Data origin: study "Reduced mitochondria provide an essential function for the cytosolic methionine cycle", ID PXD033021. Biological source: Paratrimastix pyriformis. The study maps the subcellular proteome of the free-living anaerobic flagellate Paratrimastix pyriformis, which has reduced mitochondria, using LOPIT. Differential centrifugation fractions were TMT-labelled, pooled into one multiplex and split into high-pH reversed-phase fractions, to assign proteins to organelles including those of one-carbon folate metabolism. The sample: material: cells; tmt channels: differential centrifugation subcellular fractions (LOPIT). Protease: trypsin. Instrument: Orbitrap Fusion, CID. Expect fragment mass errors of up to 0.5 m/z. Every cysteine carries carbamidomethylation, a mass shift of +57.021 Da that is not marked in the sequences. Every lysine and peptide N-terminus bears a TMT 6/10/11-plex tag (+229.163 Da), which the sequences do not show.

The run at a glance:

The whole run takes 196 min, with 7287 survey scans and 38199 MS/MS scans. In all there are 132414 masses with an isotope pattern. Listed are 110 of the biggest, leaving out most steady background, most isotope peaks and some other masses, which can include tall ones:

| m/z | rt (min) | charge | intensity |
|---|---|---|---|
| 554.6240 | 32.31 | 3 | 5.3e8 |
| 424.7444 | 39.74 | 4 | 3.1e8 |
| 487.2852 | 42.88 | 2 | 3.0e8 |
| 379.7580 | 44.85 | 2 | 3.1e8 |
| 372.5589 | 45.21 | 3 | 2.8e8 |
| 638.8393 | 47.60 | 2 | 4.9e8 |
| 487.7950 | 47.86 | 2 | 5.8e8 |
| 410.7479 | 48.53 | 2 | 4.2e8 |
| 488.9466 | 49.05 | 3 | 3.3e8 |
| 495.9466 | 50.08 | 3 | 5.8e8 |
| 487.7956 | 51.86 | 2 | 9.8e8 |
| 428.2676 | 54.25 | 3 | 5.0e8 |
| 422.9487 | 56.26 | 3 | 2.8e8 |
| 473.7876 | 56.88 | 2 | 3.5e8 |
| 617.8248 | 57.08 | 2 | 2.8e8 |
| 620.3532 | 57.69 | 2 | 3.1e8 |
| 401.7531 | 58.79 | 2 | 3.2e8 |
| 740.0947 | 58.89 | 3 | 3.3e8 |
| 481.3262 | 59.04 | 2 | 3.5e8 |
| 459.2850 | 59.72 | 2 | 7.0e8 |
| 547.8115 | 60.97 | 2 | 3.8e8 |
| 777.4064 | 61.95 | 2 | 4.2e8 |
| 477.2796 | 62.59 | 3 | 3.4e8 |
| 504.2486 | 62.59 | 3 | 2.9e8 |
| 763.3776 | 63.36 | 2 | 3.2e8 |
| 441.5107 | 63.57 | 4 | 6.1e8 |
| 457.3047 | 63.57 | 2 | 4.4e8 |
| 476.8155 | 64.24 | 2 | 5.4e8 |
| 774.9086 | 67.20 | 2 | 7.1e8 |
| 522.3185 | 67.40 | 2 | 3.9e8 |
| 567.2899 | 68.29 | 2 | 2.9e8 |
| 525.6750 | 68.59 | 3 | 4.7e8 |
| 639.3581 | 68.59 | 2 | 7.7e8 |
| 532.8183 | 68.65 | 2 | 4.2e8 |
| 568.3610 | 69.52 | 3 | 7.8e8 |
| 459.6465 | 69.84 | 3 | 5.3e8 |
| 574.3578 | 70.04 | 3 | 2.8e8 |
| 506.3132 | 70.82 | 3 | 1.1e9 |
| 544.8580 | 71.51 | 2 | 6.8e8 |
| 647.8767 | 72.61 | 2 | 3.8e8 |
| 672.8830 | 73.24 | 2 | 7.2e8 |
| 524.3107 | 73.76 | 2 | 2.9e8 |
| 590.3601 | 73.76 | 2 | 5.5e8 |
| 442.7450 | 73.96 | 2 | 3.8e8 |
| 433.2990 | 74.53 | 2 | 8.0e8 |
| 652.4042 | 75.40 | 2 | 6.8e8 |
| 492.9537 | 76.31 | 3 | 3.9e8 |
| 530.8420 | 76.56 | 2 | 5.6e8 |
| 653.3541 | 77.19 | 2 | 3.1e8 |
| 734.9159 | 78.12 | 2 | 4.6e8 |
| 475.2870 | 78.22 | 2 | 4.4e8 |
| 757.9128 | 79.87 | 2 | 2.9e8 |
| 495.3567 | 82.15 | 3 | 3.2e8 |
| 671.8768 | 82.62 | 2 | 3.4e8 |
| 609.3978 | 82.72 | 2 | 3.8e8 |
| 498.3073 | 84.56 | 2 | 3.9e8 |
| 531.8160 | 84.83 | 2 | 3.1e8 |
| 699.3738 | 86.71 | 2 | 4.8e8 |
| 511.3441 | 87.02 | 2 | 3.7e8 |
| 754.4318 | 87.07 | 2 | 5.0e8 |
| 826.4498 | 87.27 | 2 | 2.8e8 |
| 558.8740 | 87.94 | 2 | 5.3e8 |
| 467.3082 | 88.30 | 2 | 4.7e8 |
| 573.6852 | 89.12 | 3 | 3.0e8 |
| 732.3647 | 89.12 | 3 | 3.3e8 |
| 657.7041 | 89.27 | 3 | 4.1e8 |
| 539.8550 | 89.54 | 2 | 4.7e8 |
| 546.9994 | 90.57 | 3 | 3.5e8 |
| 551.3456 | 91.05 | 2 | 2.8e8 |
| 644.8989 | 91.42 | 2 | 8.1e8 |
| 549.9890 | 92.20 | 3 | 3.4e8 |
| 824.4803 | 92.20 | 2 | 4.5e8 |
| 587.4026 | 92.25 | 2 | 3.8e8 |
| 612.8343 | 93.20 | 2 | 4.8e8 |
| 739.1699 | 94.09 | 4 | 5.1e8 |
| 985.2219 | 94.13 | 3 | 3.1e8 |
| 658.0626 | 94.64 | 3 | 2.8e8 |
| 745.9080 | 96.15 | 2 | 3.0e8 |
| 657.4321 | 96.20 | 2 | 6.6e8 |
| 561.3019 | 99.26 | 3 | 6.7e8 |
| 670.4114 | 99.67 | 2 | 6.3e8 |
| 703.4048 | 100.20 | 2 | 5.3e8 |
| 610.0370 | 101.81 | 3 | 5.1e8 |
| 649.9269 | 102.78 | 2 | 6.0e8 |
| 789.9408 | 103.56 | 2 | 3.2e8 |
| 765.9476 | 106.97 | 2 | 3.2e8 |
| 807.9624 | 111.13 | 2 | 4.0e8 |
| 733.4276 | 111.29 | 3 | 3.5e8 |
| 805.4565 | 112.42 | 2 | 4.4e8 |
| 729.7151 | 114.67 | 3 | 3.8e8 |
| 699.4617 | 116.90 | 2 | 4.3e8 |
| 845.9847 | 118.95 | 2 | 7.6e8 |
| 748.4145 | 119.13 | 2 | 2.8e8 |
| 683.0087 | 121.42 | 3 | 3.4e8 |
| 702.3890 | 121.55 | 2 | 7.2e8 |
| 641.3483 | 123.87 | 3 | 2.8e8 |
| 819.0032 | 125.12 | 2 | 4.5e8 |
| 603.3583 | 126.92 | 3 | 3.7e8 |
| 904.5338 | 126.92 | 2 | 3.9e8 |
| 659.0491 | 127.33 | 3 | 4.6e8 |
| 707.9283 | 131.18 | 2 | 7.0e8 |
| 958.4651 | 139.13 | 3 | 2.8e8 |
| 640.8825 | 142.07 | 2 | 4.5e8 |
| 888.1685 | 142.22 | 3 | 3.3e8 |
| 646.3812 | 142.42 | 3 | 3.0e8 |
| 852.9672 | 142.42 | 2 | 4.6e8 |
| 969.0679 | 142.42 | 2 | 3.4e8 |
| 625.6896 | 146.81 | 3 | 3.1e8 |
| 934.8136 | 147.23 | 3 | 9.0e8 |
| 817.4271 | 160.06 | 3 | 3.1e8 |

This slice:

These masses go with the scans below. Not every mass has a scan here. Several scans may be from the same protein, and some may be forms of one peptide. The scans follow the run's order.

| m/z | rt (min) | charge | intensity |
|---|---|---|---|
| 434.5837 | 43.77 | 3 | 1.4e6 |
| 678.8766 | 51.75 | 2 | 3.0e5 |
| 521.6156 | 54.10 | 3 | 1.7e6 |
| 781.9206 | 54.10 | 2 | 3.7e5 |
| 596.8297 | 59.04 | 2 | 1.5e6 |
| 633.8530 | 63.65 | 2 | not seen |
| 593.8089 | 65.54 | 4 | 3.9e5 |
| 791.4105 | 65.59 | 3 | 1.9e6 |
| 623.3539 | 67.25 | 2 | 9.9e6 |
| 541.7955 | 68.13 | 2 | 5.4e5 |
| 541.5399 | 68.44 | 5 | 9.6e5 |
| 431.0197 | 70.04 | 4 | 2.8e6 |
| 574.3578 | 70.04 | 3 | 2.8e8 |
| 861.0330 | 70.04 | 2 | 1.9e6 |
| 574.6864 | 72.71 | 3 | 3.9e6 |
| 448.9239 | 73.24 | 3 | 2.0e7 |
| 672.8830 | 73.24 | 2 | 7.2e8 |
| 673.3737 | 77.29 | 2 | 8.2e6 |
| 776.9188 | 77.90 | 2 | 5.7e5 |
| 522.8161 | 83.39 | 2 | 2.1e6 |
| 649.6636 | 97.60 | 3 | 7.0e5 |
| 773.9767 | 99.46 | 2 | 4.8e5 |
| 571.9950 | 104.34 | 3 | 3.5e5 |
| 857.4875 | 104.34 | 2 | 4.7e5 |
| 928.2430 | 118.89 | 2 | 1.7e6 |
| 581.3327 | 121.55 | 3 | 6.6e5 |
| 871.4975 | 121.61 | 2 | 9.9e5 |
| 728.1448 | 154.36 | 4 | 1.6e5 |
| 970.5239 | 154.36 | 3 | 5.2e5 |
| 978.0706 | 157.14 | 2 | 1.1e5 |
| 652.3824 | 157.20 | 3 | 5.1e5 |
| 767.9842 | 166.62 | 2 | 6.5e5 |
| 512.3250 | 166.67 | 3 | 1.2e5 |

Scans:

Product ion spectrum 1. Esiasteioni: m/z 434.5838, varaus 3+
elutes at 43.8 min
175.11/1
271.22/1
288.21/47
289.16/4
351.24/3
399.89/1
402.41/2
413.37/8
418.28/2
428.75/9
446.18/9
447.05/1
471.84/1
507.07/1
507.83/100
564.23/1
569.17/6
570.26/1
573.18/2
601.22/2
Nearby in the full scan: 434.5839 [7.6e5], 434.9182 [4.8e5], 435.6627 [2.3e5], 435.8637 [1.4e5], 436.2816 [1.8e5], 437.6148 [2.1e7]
First choice: SEVRPTDLR, 0.80
Fragment assignments:
- y2, 288.21
- b4(2+), 351.24
- b2, 446.18
- b2 isotope, 447.05
- b7(2+), 507.83

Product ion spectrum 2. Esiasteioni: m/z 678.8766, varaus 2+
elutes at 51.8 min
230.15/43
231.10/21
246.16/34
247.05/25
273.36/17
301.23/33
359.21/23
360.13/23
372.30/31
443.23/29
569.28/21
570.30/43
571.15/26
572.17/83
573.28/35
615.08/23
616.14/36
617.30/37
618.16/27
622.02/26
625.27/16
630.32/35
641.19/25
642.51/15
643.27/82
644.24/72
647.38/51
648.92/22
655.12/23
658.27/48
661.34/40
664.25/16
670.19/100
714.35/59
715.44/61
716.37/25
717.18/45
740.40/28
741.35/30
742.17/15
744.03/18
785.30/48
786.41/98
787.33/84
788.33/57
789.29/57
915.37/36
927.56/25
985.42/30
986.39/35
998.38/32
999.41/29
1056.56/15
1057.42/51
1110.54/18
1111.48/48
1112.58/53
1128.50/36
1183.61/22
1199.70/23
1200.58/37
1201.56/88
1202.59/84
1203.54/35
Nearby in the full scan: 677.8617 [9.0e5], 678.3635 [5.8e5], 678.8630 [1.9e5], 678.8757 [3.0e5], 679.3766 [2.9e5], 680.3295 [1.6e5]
First choice: AAAEAPAGGSLGR, 0.99
Fragment assignments:
- b1, 301.23
- b2, 372.30
- b3, 443.23
- b4, 572.17
- b4 isotope, 573.28
- y7, 617.30
- b5-H2O, 625.27
- b5, 643.27
- y8, 714.35
- b6, 740.40
- y9, 785.30
- y11, 985.42
- y12, 1056.56

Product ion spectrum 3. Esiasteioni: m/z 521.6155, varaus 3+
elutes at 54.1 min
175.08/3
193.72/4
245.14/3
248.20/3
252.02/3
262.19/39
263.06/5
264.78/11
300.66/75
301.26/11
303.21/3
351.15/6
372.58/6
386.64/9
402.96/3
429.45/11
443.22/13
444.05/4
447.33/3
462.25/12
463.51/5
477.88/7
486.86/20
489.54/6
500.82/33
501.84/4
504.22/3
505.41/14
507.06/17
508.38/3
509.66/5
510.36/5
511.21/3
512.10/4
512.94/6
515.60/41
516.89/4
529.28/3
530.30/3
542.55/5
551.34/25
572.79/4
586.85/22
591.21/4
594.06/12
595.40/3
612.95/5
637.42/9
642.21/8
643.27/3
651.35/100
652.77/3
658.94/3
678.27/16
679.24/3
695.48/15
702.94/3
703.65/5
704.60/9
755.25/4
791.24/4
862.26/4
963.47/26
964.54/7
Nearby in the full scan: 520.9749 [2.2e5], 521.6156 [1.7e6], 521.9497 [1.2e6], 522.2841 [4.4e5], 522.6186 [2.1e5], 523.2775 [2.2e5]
First choice: RVDTALSEAESR, 0.99
Fragment assignments:
- y1, 175.08
- y2-NH3, 245.14
- y2, 262.19
- b3(2+), 300.66
- b5(2+), 386.64
- b6(2+), 443.22
- y4, 462.25
- b7(2+), 486.86
- prec-H2O(3+), 515.60
- b8(2+), 551.34
- b9(2+), 586.85
- y5, 591.21
- b10(2+), 651.35
- y6, 678.27
- y6 isotope, 679.24
- y9, 963.47
- y9 isotope, 964.54

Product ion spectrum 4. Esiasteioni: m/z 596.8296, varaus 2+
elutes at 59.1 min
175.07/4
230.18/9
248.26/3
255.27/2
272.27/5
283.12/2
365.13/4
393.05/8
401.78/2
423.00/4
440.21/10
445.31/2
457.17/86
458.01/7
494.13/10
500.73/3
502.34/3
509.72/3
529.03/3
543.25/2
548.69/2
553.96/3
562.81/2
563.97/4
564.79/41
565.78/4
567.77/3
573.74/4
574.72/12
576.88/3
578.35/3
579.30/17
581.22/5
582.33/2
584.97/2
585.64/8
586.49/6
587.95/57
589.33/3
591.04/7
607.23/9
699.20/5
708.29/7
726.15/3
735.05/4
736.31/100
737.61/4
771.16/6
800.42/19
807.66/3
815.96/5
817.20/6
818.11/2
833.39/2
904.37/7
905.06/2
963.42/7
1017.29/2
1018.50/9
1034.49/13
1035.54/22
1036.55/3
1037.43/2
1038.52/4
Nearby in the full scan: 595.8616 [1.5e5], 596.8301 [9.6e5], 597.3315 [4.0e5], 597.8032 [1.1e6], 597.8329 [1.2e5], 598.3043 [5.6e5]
First choice: YTLEPANR, 0.99
Fragment assignments:
- y1, 175.07
- a1, 365.13
- b1, 393.05
- y4-NH3, 440.21
- y4, 457.17
- y4 isotope, 458.01
- b2, 494.13
- a3, 579.30
- prec-H2O(2+), 587.95
- b3-H2O, 589.33
- b3, 607.23
- y6, 699.20
- b4, 736.31
- y7, 800.42
- b5, 833.39
- b6, 904.37
- b7, 1018.50

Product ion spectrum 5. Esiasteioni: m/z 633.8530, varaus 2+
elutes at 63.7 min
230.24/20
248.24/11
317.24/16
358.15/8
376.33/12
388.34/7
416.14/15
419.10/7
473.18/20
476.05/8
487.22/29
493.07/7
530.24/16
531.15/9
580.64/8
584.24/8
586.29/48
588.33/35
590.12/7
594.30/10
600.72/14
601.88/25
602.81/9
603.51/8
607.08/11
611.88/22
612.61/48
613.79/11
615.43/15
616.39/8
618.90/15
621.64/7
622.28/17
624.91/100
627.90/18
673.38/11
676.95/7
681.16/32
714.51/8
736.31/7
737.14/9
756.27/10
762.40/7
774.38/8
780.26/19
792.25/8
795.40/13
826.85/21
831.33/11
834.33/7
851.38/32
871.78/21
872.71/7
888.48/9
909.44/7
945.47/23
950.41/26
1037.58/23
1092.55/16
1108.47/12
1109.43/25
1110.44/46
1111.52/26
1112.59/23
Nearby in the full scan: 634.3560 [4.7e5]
First choice: SVAVSTGGGFR, 0.99
Fragment assignments:
- b1, 317.24
- a2, 388.34
- b2, 416.14
- y4-NH3, 419.10
- b3, 487.22
- y5, 493.07
- b4, 586.29
- y6, 594.30
- prec-H2O(2+), 624.91
- b5, 673.38
- y7, 681.16
- b6-H2O, 756.27
- y8-H2O, 762.40
- b6, 774.38
- y8, 780.26
- b7, 831.33
- y9-NH3, 834.33
- y9, 851.38
- b8, 888.48
- b9, 945.47
- y10, 950.41
- b10, 1092.55

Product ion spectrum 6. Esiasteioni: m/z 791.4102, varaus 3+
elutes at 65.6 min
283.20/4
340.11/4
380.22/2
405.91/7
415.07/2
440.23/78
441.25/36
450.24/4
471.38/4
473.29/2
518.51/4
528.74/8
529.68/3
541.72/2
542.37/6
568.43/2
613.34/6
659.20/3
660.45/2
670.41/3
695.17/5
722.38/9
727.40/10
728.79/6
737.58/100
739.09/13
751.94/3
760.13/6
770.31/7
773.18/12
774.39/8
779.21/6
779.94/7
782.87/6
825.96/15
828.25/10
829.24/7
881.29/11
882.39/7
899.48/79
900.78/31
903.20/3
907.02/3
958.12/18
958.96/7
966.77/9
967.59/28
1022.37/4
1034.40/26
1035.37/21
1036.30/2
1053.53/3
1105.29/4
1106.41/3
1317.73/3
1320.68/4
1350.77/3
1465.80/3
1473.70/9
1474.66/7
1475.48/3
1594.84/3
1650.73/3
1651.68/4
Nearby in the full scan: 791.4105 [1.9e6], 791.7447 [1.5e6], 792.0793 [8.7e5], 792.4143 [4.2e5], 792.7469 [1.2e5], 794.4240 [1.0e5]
First choice: AAVAAGGTAPGPEADQGPGQPPAR, 0.99
Fragment assignments:
- y4, 440.23
- b3, 471.38
- b4, 542.37
- y5, 568.43
- b5, 613.34
- y13(2+), 660.45
- b6, 670.41
- y7, 722.38
- b7, 727.40
- y15(2+), 737.58
- y16(2+), 773.18
- b17(2+), 825.96
- b9, 899.48
- y20-H2O(2+), 907.02
- b20-H2O(2+), 958.12
- b20(2+), 966.77
- y10, 1022.37
- b11, 1053.53
- b14, 1350.77
- b15, 1465.80
- y15, 1473.70
- y15 isotope, 1474.66
- b17, 1650.73

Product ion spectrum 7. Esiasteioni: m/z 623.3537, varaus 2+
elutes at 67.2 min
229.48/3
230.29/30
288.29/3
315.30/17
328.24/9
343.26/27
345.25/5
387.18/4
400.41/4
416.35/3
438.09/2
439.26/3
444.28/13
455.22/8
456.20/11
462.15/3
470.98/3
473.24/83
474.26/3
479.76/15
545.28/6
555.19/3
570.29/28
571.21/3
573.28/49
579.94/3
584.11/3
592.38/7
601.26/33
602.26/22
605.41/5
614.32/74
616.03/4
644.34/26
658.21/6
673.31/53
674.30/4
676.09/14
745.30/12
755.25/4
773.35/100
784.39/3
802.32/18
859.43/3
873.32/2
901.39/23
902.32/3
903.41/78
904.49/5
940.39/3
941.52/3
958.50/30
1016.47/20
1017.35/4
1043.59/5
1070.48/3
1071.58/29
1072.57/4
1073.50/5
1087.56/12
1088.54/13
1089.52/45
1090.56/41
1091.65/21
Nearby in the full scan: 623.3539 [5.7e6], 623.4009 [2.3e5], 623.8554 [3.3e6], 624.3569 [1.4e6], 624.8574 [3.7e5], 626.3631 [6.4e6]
First choice: LTEAEQGLR, 0.99
Fragment assignments:
- y2, 288.29
- a1, 315.30
- y3-NH3 or y6-H2O(2+), 328.24
- b1, 343.26
- y3, 345.25
- a2, 416.35
- b2, 444.28
- y4-H2O, 455.22
- y4-NH3, 456.20
- y4, 473.24
- y4 isotope, 474.26
- a3, 545.28
- b3, 573.28
- y5, 602.26
- prec-H2O(2+), 614.32
- b4, 644.34
- y6, 673.31
- y6 isotope, 674.30
- b5, 773.35
- y7-H2O, 784.39
- y7, 802.32
- b6, 901.39
- b6 isotope, 902.32
- y8, 903.41
- y8 isotope, 904.49
- b7-H2O, 940.39
- b7-NH3, 941.52
- b7, 958.50
- a8, 1043.59
- b8, 1071.58
- b8 isotope, 1072.57

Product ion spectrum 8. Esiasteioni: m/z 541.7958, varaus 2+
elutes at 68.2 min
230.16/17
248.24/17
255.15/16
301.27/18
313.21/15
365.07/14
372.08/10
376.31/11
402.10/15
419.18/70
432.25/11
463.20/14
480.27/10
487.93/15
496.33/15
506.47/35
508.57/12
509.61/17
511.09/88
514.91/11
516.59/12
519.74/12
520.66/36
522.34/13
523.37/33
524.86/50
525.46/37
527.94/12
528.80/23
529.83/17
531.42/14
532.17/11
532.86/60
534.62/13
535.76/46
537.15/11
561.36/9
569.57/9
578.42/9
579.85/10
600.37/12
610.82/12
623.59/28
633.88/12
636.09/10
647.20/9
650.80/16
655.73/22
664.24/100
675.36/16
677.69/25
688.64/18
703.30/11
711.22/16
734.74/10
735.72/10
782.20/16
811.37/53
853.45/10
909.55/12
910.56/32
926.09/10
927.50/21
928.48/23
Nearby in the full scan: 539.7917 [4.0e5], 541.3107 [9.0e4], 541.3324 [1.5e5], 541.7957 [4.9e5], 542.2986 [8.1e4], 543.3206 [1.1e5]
First choice: AAYEFPR, 0.95
Fragment assignments:
- y2-NH3, 255.15
- b1, 301.27
- b2, 372.08
- y3, 419.18
- prec-H2O(2+), 532.86
- b4, 664.24
- y5, 711.22
- y6, 782.20
- b5, 811.37

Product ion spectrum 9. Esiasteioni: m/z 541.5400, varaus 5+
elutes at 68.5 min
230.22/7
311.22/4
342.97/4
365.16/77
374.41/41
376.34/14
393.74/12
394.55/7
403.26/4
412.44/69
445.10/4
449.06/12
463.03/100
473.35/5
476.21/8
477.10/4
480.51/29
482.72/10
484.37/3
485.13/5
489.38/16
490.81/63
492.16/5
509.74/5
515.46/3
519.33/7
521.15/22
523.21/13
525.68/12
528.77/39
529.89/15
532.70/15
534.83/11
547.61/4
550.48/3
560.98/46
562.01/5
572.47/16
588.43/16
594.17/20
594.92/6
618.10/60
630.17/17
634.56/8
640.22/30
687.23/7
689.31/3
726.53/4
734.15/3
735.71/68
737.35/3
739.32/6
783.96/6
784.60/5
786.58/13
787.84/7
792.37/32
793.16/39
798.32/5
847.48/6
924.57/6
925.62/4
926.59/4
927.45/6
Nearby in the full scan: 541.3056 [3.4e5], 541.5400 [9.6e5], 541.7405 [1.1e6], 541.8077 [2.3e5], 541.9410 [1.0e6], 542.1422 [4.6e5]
First choice: KSLHPVNPNDKPTVIK, 0.99
Fragment assignments:
- y1, 376.34
- y5(2+), 393.74
- b4(2+), 463.03
- b9(3+), 482.72
- y2, 489.38
- y9(3+), 490.81
- b10(3+), 521.15
- y10(3+), 528.77
- b6(2+), 560.98
- y6(2+), 572.47
- y3, 588.43
- y12(3+), 594.17
- b7(2+), 618.10
- y7(2+), 630.17
- y9(2+), 735.71
- y5, 786.58
- y10(2+), 792.37
- b4, 924.57
- b4 isotope, 925.62

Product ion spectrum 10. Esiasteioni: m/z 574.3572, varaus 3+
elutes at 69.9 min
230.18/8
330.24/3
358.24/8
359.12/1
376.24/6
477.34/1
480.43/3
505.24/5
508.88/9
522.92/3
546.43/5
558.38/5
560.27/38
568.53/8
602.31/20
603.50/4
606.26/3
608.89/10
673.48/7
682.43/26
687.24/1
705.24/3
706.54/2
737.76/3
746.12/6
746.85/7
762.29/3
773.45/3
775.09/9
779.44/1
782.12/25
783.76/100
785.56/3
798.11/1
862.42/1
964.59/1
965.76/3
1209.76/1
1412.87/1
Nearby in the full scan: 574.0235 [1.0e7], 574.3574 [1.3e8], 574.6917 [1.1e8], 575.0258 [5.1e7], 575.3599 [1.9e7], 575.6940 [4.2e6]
First choice: QFTVGKPEK, 0.99
Fragment assignments:
- a1, 330.24
- y1, 376.24
- y4(2+), 480.43
- y5(2+), 508.88
- y6(2+), 558.38
- b6(2+), 560.27
- prec-H2O(3+), 568.53
- y3, 602.31
- y3 isotope, 603.50
- b3, 606.26
- y7(2+) or b7(2+), 608.89
- y8(2+), 682.43
- b4, 705.24
- b5, 762.29

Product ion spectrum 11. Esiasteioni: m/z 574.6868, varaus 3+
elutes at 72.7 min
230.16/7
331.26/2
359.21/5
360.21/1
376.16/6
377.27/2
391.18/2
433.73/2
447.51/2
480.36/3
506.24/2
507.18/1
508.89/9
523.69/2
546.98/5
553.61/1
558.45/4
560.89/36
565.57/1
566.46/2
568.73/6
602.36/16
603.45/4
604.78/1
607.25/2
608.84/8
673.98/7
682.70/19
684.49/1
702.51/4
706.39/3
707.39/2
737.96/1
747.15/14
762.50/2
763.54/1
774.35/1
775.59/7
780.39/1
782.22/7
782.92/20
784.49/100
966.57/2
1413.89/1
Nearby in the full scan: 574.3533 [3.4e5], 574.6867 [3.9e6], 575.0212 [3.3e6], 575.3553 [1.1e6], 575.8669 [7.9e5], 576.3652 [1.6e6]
Compared with scan 10, the neutral mass is about 0.99 Da heavier. Shared peaks include scan 10's y1, y3, y4(2+), y5(2+), y6(2+) and y8(2+).
First choice: Q[+0.9840]FTVGKPEK, 0.99
Fragment assignments:
- a1, 331.26
- b1, 359.21
- b1 isotope, 360.21
- y1, 376.16
- y1 isotope, 377.27
- y4(2+), 480.36
- b2, 506.24
- y5(2+), 508.89
- y6(2+), 558.45
- b6(2+), 560.89
- prec-H2O(3+), 568.73
- y3, 602.36
- y3 isotope, 603.45
- b3, 607.25
- y7(2+), 608.84
- y8(2+), 682.70
- b4, 706.39
- b4 isotope, 707.39

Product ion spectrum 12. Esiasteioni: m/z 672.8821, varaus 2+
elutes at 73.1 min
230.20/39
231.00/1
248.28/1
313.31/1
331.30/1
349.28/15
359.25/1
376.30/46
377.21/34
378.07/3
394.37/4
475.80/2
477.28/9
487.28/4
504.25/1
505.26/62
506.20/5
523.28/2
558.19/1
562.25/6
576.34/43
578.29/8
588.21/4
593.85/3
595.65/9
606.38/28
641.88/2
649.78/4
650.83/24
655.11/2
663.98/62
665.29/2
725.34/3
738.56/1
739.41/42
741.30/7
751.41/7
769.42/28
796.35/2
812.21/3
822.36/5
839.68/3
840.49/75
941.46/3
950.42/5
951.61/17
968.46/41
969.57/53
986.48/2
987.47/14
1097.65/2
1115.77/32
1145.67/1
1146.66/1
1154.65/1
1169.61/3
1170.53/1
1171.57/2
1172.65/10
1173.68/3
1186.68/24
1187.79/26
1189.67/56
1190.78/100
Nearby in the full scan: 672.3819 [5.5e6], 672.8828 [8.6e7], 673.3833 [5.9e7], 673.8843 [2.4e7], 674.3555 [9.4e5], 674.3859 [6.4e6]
First choice: FQTYAEK, 0.99
Fragment assignments:
- a1, 349.28
- y1, 376.30
- a2, 477.28
- b2 or y2, 505.26
- y3, 576.34
- a3, 578.29
- b3-H2O, 588.21
- b3, 606.38
- prec-H2O(2+), 663.98
- y4, 739.41
- b4-H2O, 751.41
- b4, 769.42
- y5, 840.49
- a6, 941.46
- y6-H2O, 950.42
- b6-H2O or y6-NH3, 951.61
- y6, 968.46
- b6, 969.57

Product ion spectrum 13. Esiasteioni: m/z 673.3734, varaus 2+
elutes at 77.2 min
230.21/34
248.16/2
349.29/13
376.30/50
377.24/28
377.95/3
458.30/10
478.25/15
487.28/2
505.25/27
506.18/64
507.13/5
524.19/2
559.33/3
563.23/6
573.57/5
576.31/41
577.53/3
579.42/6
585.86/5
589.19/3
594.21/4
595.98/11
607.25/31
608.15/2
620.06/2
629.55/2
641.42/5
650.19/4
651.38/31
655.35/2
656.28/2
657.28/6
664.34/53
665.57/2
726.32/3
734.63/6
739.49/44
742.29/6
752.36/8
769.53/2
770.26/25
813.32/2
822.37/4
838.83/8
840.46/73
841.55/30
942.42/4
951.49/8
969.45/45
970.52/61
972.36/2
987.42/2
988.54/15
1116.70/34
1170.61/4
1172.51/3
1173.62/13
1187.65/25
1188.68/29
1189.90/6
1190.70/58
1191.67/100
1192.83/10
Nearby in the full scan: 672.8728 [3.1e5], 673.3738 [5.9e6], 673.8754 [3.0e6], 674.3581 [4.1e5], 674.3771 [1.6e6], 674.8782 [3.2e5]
Relative to scan 12, the neutral mass is about 0.98 Da heavier. Recurring here: scan 12's y1, y3, y4 and y5.
First choice: FQ[+0.9840]TYAEK, 0.99
Fragment assignments:
- a1, 349.29
- y1, 376.30
- a2, 478.25
- y2-H2O, 487.28
- y2, 505.25
- b2, 506.18
- b2 isotope, 507.13
- y3-NH3, 559.33
- y3, 576.31
- a3, 579.42
- b3-H2O, 589.19
- b3, 607.25
- b3 isotope, 608.15
- prec-H2O(2+), 664.34
- y4, 739.49
- a4, 742.29
- b4-H2O, 752.36
- b4, 770.26
- y5-H2O, 822.37
- y5, 840.46
- a6, 942.42
- y6-H2O, 951.49
- y6, 969.45
- b6, 970.52

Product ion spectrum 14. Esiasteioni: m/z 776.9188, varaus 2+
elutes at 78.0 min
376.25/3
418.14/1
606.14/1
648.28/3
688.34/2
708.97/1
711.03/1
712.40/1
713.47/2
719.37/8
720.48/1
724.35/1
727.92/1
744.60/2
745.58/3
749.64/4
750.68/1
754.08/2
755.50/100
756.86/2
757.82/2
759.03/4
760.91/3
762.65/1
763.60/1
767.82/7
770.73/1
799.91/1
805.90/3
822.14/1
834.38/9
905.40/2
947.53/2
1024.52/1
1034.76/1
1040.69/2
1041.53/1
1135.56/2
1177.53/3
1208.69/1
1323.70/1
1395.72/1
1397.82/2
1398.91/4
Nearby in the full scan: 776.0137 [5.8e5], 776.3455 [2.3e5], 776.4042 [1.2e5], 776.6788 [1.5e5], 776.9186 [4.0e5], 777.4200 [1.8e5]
First choice: GMTEADLTEK, 0.99
Fragment assignments:
- y1, 376.25
- b4, 648.28
- y4 or b5, 719.37
- prec-H2O(2+), 767.82
- b6 or y5, 834.38
- y8, 1135.56
- b9, 1177.53

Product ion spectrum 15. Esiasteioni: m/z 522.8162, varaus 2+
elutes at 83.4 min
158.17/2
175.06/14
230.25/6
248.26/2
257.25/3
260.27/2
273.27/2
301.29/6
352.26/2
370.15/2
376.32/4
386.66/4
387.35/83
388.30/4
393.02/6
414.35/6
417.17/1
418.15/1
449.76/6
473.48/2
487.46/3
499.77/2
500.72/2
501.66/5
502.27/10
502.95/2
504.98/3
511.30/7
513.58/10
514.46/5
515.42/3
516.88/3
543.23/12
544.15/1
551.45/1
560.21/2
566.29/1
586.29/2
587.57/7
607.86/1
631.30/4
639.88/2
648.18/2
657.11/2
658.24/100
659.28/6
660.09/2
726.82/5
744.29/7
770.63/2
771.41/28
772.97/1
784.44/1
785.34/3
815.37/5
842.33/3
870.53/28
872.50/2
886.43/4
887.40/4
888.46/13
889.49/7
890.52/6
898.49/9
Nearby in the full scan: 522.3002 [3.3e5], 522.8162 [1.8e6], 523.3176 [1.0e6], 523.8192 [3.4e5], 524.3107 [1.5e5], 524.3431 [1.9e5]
First choice: AIEDLVR, 0.99
Fragment assignments:
- y1, 175.06
- a1, 273.27
- b1, 301.29
- y3, 387.35
- y3 isotope, 388.30
- b2, 414.35
- y4, 502.27
- prec-H2O(2+), 513.58
- b3, 543.23
- b3 isotope, 544.15
- y5, 631.30
- b4, 658.24
- b4 isotope, 659.28
- y6, 744.29
- b5, 771.41
- b6, 870.53

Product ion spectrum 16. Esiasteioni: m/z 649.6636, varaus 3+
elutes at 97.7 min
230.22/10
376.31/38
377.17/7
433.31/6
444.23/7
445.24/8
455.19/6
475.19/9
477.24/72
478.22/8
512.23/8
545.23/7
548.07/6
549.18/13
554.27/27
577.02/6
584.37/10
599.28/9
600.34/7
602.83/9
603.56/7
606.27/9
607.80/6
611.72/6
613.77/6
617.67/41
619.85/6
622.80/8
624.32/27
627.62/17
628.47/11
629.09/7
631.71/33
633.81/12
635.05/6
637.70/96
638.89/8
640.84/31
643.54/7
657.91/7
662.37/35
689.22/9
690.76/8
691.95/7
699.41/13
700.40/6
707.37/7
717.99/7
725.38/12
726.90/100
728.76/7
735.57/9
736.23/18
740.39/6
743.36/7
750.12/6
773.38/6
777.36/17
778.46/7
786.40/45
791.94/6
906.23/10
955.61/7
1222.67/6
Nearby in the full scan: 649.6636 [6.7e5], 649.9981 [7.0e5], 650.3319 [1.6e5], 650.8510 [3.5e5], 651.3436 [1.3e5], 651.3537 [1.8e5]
First choice: GFDVEENSDTFTK, 0.99
Fragment assignments:
- y1, 376.31
- y1 isotope, 377.17
- y6-H2O(2+), 455.19
- y2, 477.24
- y2 isotope, 478.22
- y7-H2O(2+), 512.23
- b8-H2O(2+), 545.23
- b3, 549.18
- b8(2+), 554.27
- b9-H2O(2+), 602.83
- y3-H2O, 606.27
- b9(2+), 611.72
- y3, 624.32
- b10(2+), 662.37
- y10-H2O(2+), 690.76
- y4-H2O, 707.37
- y4, 725.38
- b11-H2O(2+), 726.90
- b11(2+), 736.23
- b5, 777.36
- b5 isotope, 778.46
- b12(2+), 786.40

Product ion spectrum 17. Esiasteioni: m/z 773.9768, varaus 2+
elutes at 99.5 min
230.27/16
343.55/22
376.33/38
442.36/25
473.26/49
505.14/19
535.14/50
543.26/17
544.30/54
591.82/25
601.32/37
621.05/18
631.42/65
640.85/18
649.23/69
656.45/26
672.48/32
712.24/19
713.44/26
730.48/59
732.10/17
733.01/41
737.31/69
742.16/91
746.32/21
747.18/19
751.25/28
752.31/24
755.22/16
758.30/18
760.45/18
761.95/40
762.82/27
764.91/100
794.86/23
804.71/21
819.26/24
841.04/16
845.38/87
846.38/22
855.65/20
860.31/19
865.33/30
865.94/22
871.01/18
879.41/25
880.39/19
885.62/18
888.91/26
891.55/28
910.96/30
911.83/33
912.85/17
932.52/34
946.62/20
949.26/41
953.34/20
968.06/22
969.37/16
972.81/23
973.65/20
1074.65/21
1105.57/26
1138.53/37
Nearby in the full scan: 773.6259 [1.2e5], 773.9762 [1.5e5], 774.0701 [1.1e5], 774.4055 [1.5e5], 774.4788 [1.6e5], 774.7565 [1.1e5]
First choice: LVTIGTVEEK, 0.99
Fragment assignments:
- y1, 376.33
- b2, 442.36
- y2, 505.14
- b3, 543.26
- b4, 656.45
- b5, 713.44
- prec-H2O(2+), 764.91
- y6, 891.55
- y8, 1105.57

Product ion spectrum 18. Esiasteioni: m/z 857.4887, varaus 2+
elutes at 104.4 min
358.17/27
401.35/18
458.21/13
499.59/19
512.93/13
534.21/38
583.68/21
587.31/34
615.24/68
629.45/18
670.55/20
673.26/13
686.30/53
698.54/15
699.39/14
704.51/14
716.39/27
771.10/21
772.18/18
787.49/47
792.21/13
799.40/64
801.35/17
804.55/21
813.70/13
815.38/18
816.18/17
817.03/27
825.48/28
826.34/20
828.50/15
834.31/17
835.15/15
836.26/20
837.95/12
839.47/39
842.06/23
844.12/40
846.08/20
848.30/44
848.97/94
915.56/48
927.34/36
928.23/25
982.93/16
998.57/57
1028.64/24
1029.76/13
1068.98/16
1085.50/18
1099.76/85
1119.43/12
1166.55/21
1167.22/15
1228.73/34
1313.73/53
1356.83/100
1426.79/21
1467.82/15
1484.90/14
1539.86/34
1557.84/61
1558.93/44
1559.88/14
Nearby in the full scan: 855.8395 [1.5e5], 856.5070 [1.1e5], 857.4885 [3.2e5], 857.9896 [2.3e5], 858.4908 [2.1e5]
First choice: QQEALQASVELLR, 0.99
Fragment assignments:
- b1, 358.17
- y3, 401.35
- a2, 458.21
- a3, 587.31
- b3, 615.24
- y5, 629.45
- b4, 686.30
- y6, 716.39
- y7, 787.49
- b5, 799.40
- prec-H2O(2+), 848.97
- y8, 915.56
- b6, 927.34
- b6 isotope, 928.23
- b7, 998.57
- y9, 1028.64
- y9 isotope, 1029.76
- b8, 1085.50
- y10, 1099.76
- b9-H2O, 1166.55
- y11, 1228.73
- b10, 1313.73
- y12, 1356.83
- b11, 1426.79
- b12, 1539.86

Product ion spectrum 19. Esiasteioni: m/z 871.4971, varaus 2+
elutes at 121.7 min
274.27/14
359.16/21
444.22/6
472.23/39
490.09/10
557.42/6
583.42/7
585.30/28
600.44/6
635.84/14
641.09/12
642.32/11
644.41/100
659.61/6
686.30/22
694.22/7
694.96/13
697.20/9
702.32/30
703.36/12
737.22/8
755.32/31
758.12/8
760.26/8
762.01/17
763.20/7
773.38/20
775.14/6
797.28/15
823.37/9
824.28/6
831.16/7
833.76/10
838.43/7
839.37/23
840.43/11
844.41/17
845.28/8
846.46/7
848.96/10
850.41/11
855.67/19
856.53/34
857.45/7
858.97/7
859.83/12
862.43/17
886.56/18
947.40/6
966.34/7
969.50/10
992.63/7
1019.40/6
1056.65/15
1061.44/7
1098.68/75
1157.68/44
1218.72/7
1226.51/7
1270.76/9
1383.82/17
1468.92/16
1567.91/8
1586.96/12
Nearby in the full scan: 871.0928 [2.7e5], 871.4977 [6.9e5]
First choice: ELITSLPDGALEVR, 0.99
Fragment assignments:
- y2, 274.27
- b1, 359.16
- a2, 444.22
- b2, 472.23
- a3, 557.42
- b3, 585.30
- y12(2+), 635.84
- y6, 644.41
- b5, 773.38
- y8-H2O, 838.43
- y8-NH3, 839.37
- y8-NH3 isotope, 840.43
- y8, 856.53
- y8 isotope, 857.45
- prec-H2O(2+), 862.43
- b6, 886.56
- y9, 969.50
- y10, 1056.65
- b8, 1098.68
- y11, 1157.68
- y12, 1270.76
- y13, 1383.82
- b12, 1468.92
- b13, 1567.91

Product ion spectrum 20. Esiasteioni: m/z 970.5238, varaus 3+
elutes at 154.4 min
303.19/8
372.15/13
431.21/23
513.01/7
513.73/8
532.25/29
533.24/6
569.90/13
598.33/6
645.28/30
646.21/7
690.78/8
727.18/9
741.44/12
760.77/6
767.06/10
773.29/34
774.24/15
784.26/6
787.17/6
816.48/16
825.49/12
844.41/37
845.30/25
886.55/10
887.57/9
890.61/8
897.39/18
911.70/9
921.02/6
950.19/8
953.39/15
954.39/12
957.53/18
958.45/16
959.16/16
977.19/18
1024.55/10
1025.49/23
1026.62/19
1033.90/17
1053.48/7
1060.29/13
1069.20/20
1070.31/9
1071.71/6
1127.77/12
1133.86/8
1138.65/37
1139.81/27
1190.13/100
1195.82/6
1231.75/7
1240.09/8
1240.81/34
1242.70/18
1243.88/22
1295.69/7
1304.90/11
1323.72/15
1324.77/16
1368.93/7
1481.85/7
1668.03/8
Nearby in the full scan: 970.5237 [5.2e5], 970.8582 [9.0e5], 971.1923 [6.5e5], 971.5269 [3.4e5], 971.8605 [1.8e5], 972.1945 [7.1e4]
First choice: AAPEEGLGALGQGTSVDGLLAQLTQQR, 0.99
Fragment assignments:
- y2, 303.19
- b2, 372.15
- y3, 431.21
- y4, 532.25
- y4 isotope, 533.24
- b10(2+), 569.90
- b4, 598.33
- y5, 645.28
- y5 isotope, 646.21
- b13(2+), 690.78
- b14(2+), 741.44
- y6, 773.29
- y6 isotope, 774.24
- b6, 784.26
- b16-H2O(2+), 825.49
- y7, 844.41
- y7 isotope, 845.30
- y17(2+), 886.55
- b7, 897.39
- b18-H2O(2+), 911.70
- y8, 957.53
- b19(2+), 977.19
- b20-H2O(2+), 1024.55
- b9, 1025.49
- b20(2+), 1033.90
- y9-NH3, 1053.48
- b21-H2O(2+), 1060.29
- b21(2+), 1069.20
- y10, 1127.77
- b10, 1138.65
- b10 isotope, 1139.81
- b23(2+), 1190.13
- b11, 1195.82
- b24(2+), 1240.09
- y11, 1242.70
- b12, 1323.72
- y12-NH3, 1324.77
- b14, 1481.85

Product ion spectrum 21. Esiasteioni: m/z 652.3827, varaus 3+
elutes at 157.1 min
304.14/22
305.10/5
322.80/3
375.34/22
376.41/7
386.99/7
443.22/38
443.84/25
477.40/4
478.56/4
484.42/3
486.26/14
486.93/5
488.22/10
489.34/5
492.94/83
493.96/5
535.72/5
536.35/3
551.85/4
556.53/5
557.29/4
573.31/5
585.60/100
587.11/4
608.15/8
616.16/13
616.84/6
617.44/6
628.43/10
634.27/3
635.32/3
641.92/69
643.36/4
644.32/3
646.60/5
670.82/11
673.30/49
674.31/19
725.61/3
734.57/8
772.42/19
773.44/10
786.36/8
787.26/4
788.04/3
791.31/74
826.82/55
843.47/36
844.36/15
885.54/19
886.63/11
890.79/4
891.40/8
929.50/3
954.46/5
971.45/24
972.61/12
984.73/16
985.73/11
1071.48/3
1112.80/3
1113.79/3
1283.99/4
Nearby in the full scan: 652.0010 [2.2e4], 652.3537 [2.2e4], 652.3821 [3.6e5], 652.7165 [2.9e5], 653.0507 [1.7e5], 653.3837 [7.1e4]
First choice: VLMAQLVQGIGQLAER, 0.99
Fragment assignments:
- y2, 304.14
- y3, 375.34
- y3 isotope, 376.41
- b6(2+), 443.22
- y9(2+), 486.26
- y4, 488.22
- b7(2+), 492.94
- y10(2+), 535.72
- b3, 573.31
- b9(2+), 585.60
- b10(2+), 641.92
- b11(2+), 670.82
- y6, 673.30
- y6 isotope, 674.31
- b12(2+), 734.57
- b5, 772.42
- b5 isotope, 773.44
- y7, 786.36
- y7 isotope, 787.26
- b13(2+), 791.31
- b14(2+), 826.82
- y8, 843.47
- y8 isotope, 844.36
- b6, 885.54
- b6 isotope, 886.63
- b15(2+), 891.40
- y9-NH3, 954.46
- y9, 971.45
- y9 isotope, 972.61

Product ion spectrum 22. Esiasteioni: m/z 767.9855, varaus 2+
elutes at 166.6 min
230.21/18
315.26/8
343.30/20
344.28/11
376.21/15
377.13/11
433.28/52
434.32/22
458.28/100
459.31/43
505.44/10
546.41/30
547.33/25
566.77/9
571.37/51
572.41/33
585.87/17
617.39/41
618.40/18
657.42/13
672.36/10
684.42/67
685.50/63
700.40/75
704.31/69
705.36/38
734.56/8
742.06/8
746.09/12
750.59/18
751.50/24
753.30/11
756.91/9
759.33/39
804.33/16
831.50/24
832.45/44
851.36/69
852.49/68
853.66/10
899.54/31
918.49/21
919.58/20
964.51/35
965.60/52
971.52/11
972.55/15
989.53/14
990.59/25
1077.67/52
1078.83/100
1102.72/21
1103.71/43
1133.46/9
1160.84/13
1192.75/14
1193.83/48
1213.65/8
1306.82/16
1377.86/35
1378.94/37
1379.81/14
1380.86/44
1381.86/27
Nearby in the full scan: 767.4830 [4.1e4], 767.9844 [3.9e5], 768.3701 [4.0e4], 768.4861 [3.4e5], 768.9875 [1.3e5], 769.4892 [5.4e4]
First choice: IDLLFSALGK, 0.99
Fragment assignments:
- a1, 315.26
- b1, 343.30
- y1, 376.21
- y2, 433.28
- b2, 458.28
- y3, 546.41
- b3, 571.37
- y4, 617.39
- y4 isotope, 618.40
- b4, 684.42
- y5, 704.31
- y5 isotope, 705.36
- prec-H2O(2+), 759.33
- b5, 831.50
- y6, 851.36
- b6, 918.49
- y7, 964.51
- b7-H2O, 971.52
- b7, 989.53
- y8, 1077.67
- b8, 1102.72
- y9, 1192.75

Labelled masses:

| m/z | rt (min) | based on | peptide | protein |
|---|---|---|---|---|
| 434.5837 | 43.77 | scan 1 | SEVRPTDLR (uncertain) | Cation channel family protein (A0ABQ8UZM6), if the peptide is right |
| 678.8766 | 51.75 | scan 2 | AAAEAPAGGSLGR | Importin N-terminal domain-containing protein (A0ABQ8ULN6) |
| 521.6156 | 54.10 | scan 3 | RVDTALSEAESR | Uncharacterized protein (A0ABQ8U7T9) |
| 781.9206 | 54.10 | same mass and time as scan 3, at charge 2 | RVDTALSEAESR | Uncharacterized protein (A0ABQ8U7T9) |
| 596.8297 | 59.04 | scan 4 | YTLEPANR | Cation channel family protein (A0ABQ8UZM6) |
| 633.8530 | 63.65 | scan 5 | SVAVSTGGGFR | Importin N-terminal domain-containing protein (A0ABQ8ULN6) |
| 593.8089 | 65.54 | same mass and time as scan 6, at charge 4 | AAVAAGGTAPGPEADQGPGQPPAR | Cation channel family protein (A0ABQ8UZM6) |
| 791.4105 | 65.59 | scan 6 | AAVAAGGTAPGPEADQGPGQPPAR | Cation channel family protein (A0ABQ8UZM6) |
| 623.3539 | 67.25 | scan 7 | LTEAEQGLR | Uncharacterized protein (A0ABQ8U7T9) |
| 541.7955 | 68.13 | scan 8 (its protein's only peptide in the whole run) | AAYEFPR | F-box domain-containing protein (A0ABQ8UJS4) (rests on one peptide) |
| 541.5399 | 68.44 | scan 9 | KSLHPVNPNDKPTVIK | 60S ribosomal protein L3 (A0ABQ8UBZ4) |
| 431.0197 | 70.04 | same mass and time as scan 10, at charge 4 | QFTVGKPEK | 60S ribosomal protein L3 (A0ABQ8UBZ4) |
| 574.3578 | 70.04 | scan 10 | QFTVGKPEK | 60S ribosomal protein L3 (A0ABQ8UBZ4) |
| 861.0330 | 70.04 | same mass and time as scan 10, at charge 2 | QFTVGKPEK | 60S ribosomal protein L3 (A0ABQ8UBZ4) |
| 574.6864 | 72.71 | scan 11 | Q[+0.9840]FTVGKPEK | 60S ribosomal protein L3 (A0ABQ8UBZ4) |
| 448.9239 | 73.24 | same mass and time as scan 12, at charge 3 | FQTYAEK | 60S ribosomal protein L3 (A0ABQ8UBZ4) |
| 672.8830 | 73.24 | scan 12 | FQTYAEK | 60S ribosomal protein L3 (A0ABQ8UBZ4) |
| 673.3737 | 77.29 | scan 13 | FQ[+0.9840]TYAEK | 60S ribosomal protein L3 (A0ABQ8UBZ4) |
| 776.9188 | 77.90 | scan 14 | GMTEADLTEK | 60S ribosomal protein L3 (A0ABQ8UBZ4) |
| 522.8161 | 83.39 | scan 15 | AIEDLVR | Uncharacterized protein (A0ABQ8U7T9) |
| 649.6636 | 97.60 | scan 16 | GFDVEENSDTFTK | Bardet-Biedl syndrome 2 protein (A0ABQ8UN31) |
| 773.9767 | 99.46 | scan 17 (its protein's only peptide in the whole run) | LVTIGTVEEK | Uncharacterized protein (A0ABQ8UEN8) (rests on one peptide) |
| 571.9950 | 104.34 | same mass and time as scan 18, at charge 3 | QQEALQASVELLR | Uncharacterized protein (A0ABQ8U7T9) |
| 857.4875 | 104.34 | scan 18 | QQEALQASVELLR | Uncharacterized protein (A0ABQ8U7T9) |
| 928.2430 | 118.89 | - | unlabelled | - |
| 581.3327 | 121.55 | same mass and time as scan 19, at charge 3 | ELITSLPDGALEVR | Bardet-Biedl syndrome 2 protein (A0ABQ8UN31) |
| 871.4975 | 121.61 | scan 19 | ELITSLPDGALEVR | Bardet-Biedl syndrome 2 protein (A0ABQ8UN31) |
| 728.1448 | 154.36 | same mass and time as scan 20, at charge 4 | AAPEEGLGALGQGTSVDGLLAQLTQQR | Bardet-Biedl syndrome 2 protein (A0ABQ8UN31) |
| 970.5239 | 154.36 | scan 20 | AAPEEGLGALGQGTSVDGLLAQLTQQR | Bardet-Biedl syndrome 2 protein (A0ABQ8UN31) |
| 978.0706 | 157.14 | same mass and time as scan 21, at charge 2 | VLMAQLVQGIGQLAER | Cation channel family protein (A0ABQ8UZM6) |
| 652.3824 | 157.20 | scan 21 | VLMAQLVQGIGQLAER | Cation channel family protein (A0ABQ8UZM6) |
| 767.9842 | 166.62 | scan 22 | IDLLFSALGK | Bardet-Biedl syndrome 2 protein (A0ABQ8UN31) |
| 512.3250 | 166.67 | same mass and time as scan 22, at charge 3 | IDLLFSALGK | Bardet-Biedl syndrome 2 protein (A0ABQ8UN31) |

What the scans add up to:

- Scans 2 and 5: 2 peptides of Importin N-terminal domain-containing protein (PAPYR_5789, A0ABQ8ULN6). These scans cover residues 843-853 and 1099-1111 of its 1236 residues.
- Scans 3, 7, 15 and 18: 4 peptides of Uncharacterized protein (PAPYR_9687, A0ABQ8U7T9). These scans cover residues 154-166, 342-350, 728-739 and 742-748 of its 1267 residues.
- Scans 4, 6 and 21: 3 peptides of Cation channel family protein (PAPYR_841, A0ABQ8UZM6). These scans cover residues 71-78, 904-927 and 2726-2741 of its 2857 residues. Scan 1 may belong here too.
- Scans 9, 10, 11, 12, 13 and 14: 4 peptides of 60S ribosomal protein L3 (PAPYR_9099, A0ABQ8UBZ4). These scans cover residues 290-299, 336-351, 364-370 and 373-381 of its 390 residues.
- Scans 16, 19, 20 and 22: 4 peptides of Bardet-Biedl syndrome 2 protein (PAPYR_3227, A0ABQ8UN31). These scans cover residues 106-118, 285-298, 380-406 and 579-588 of its 742 residues.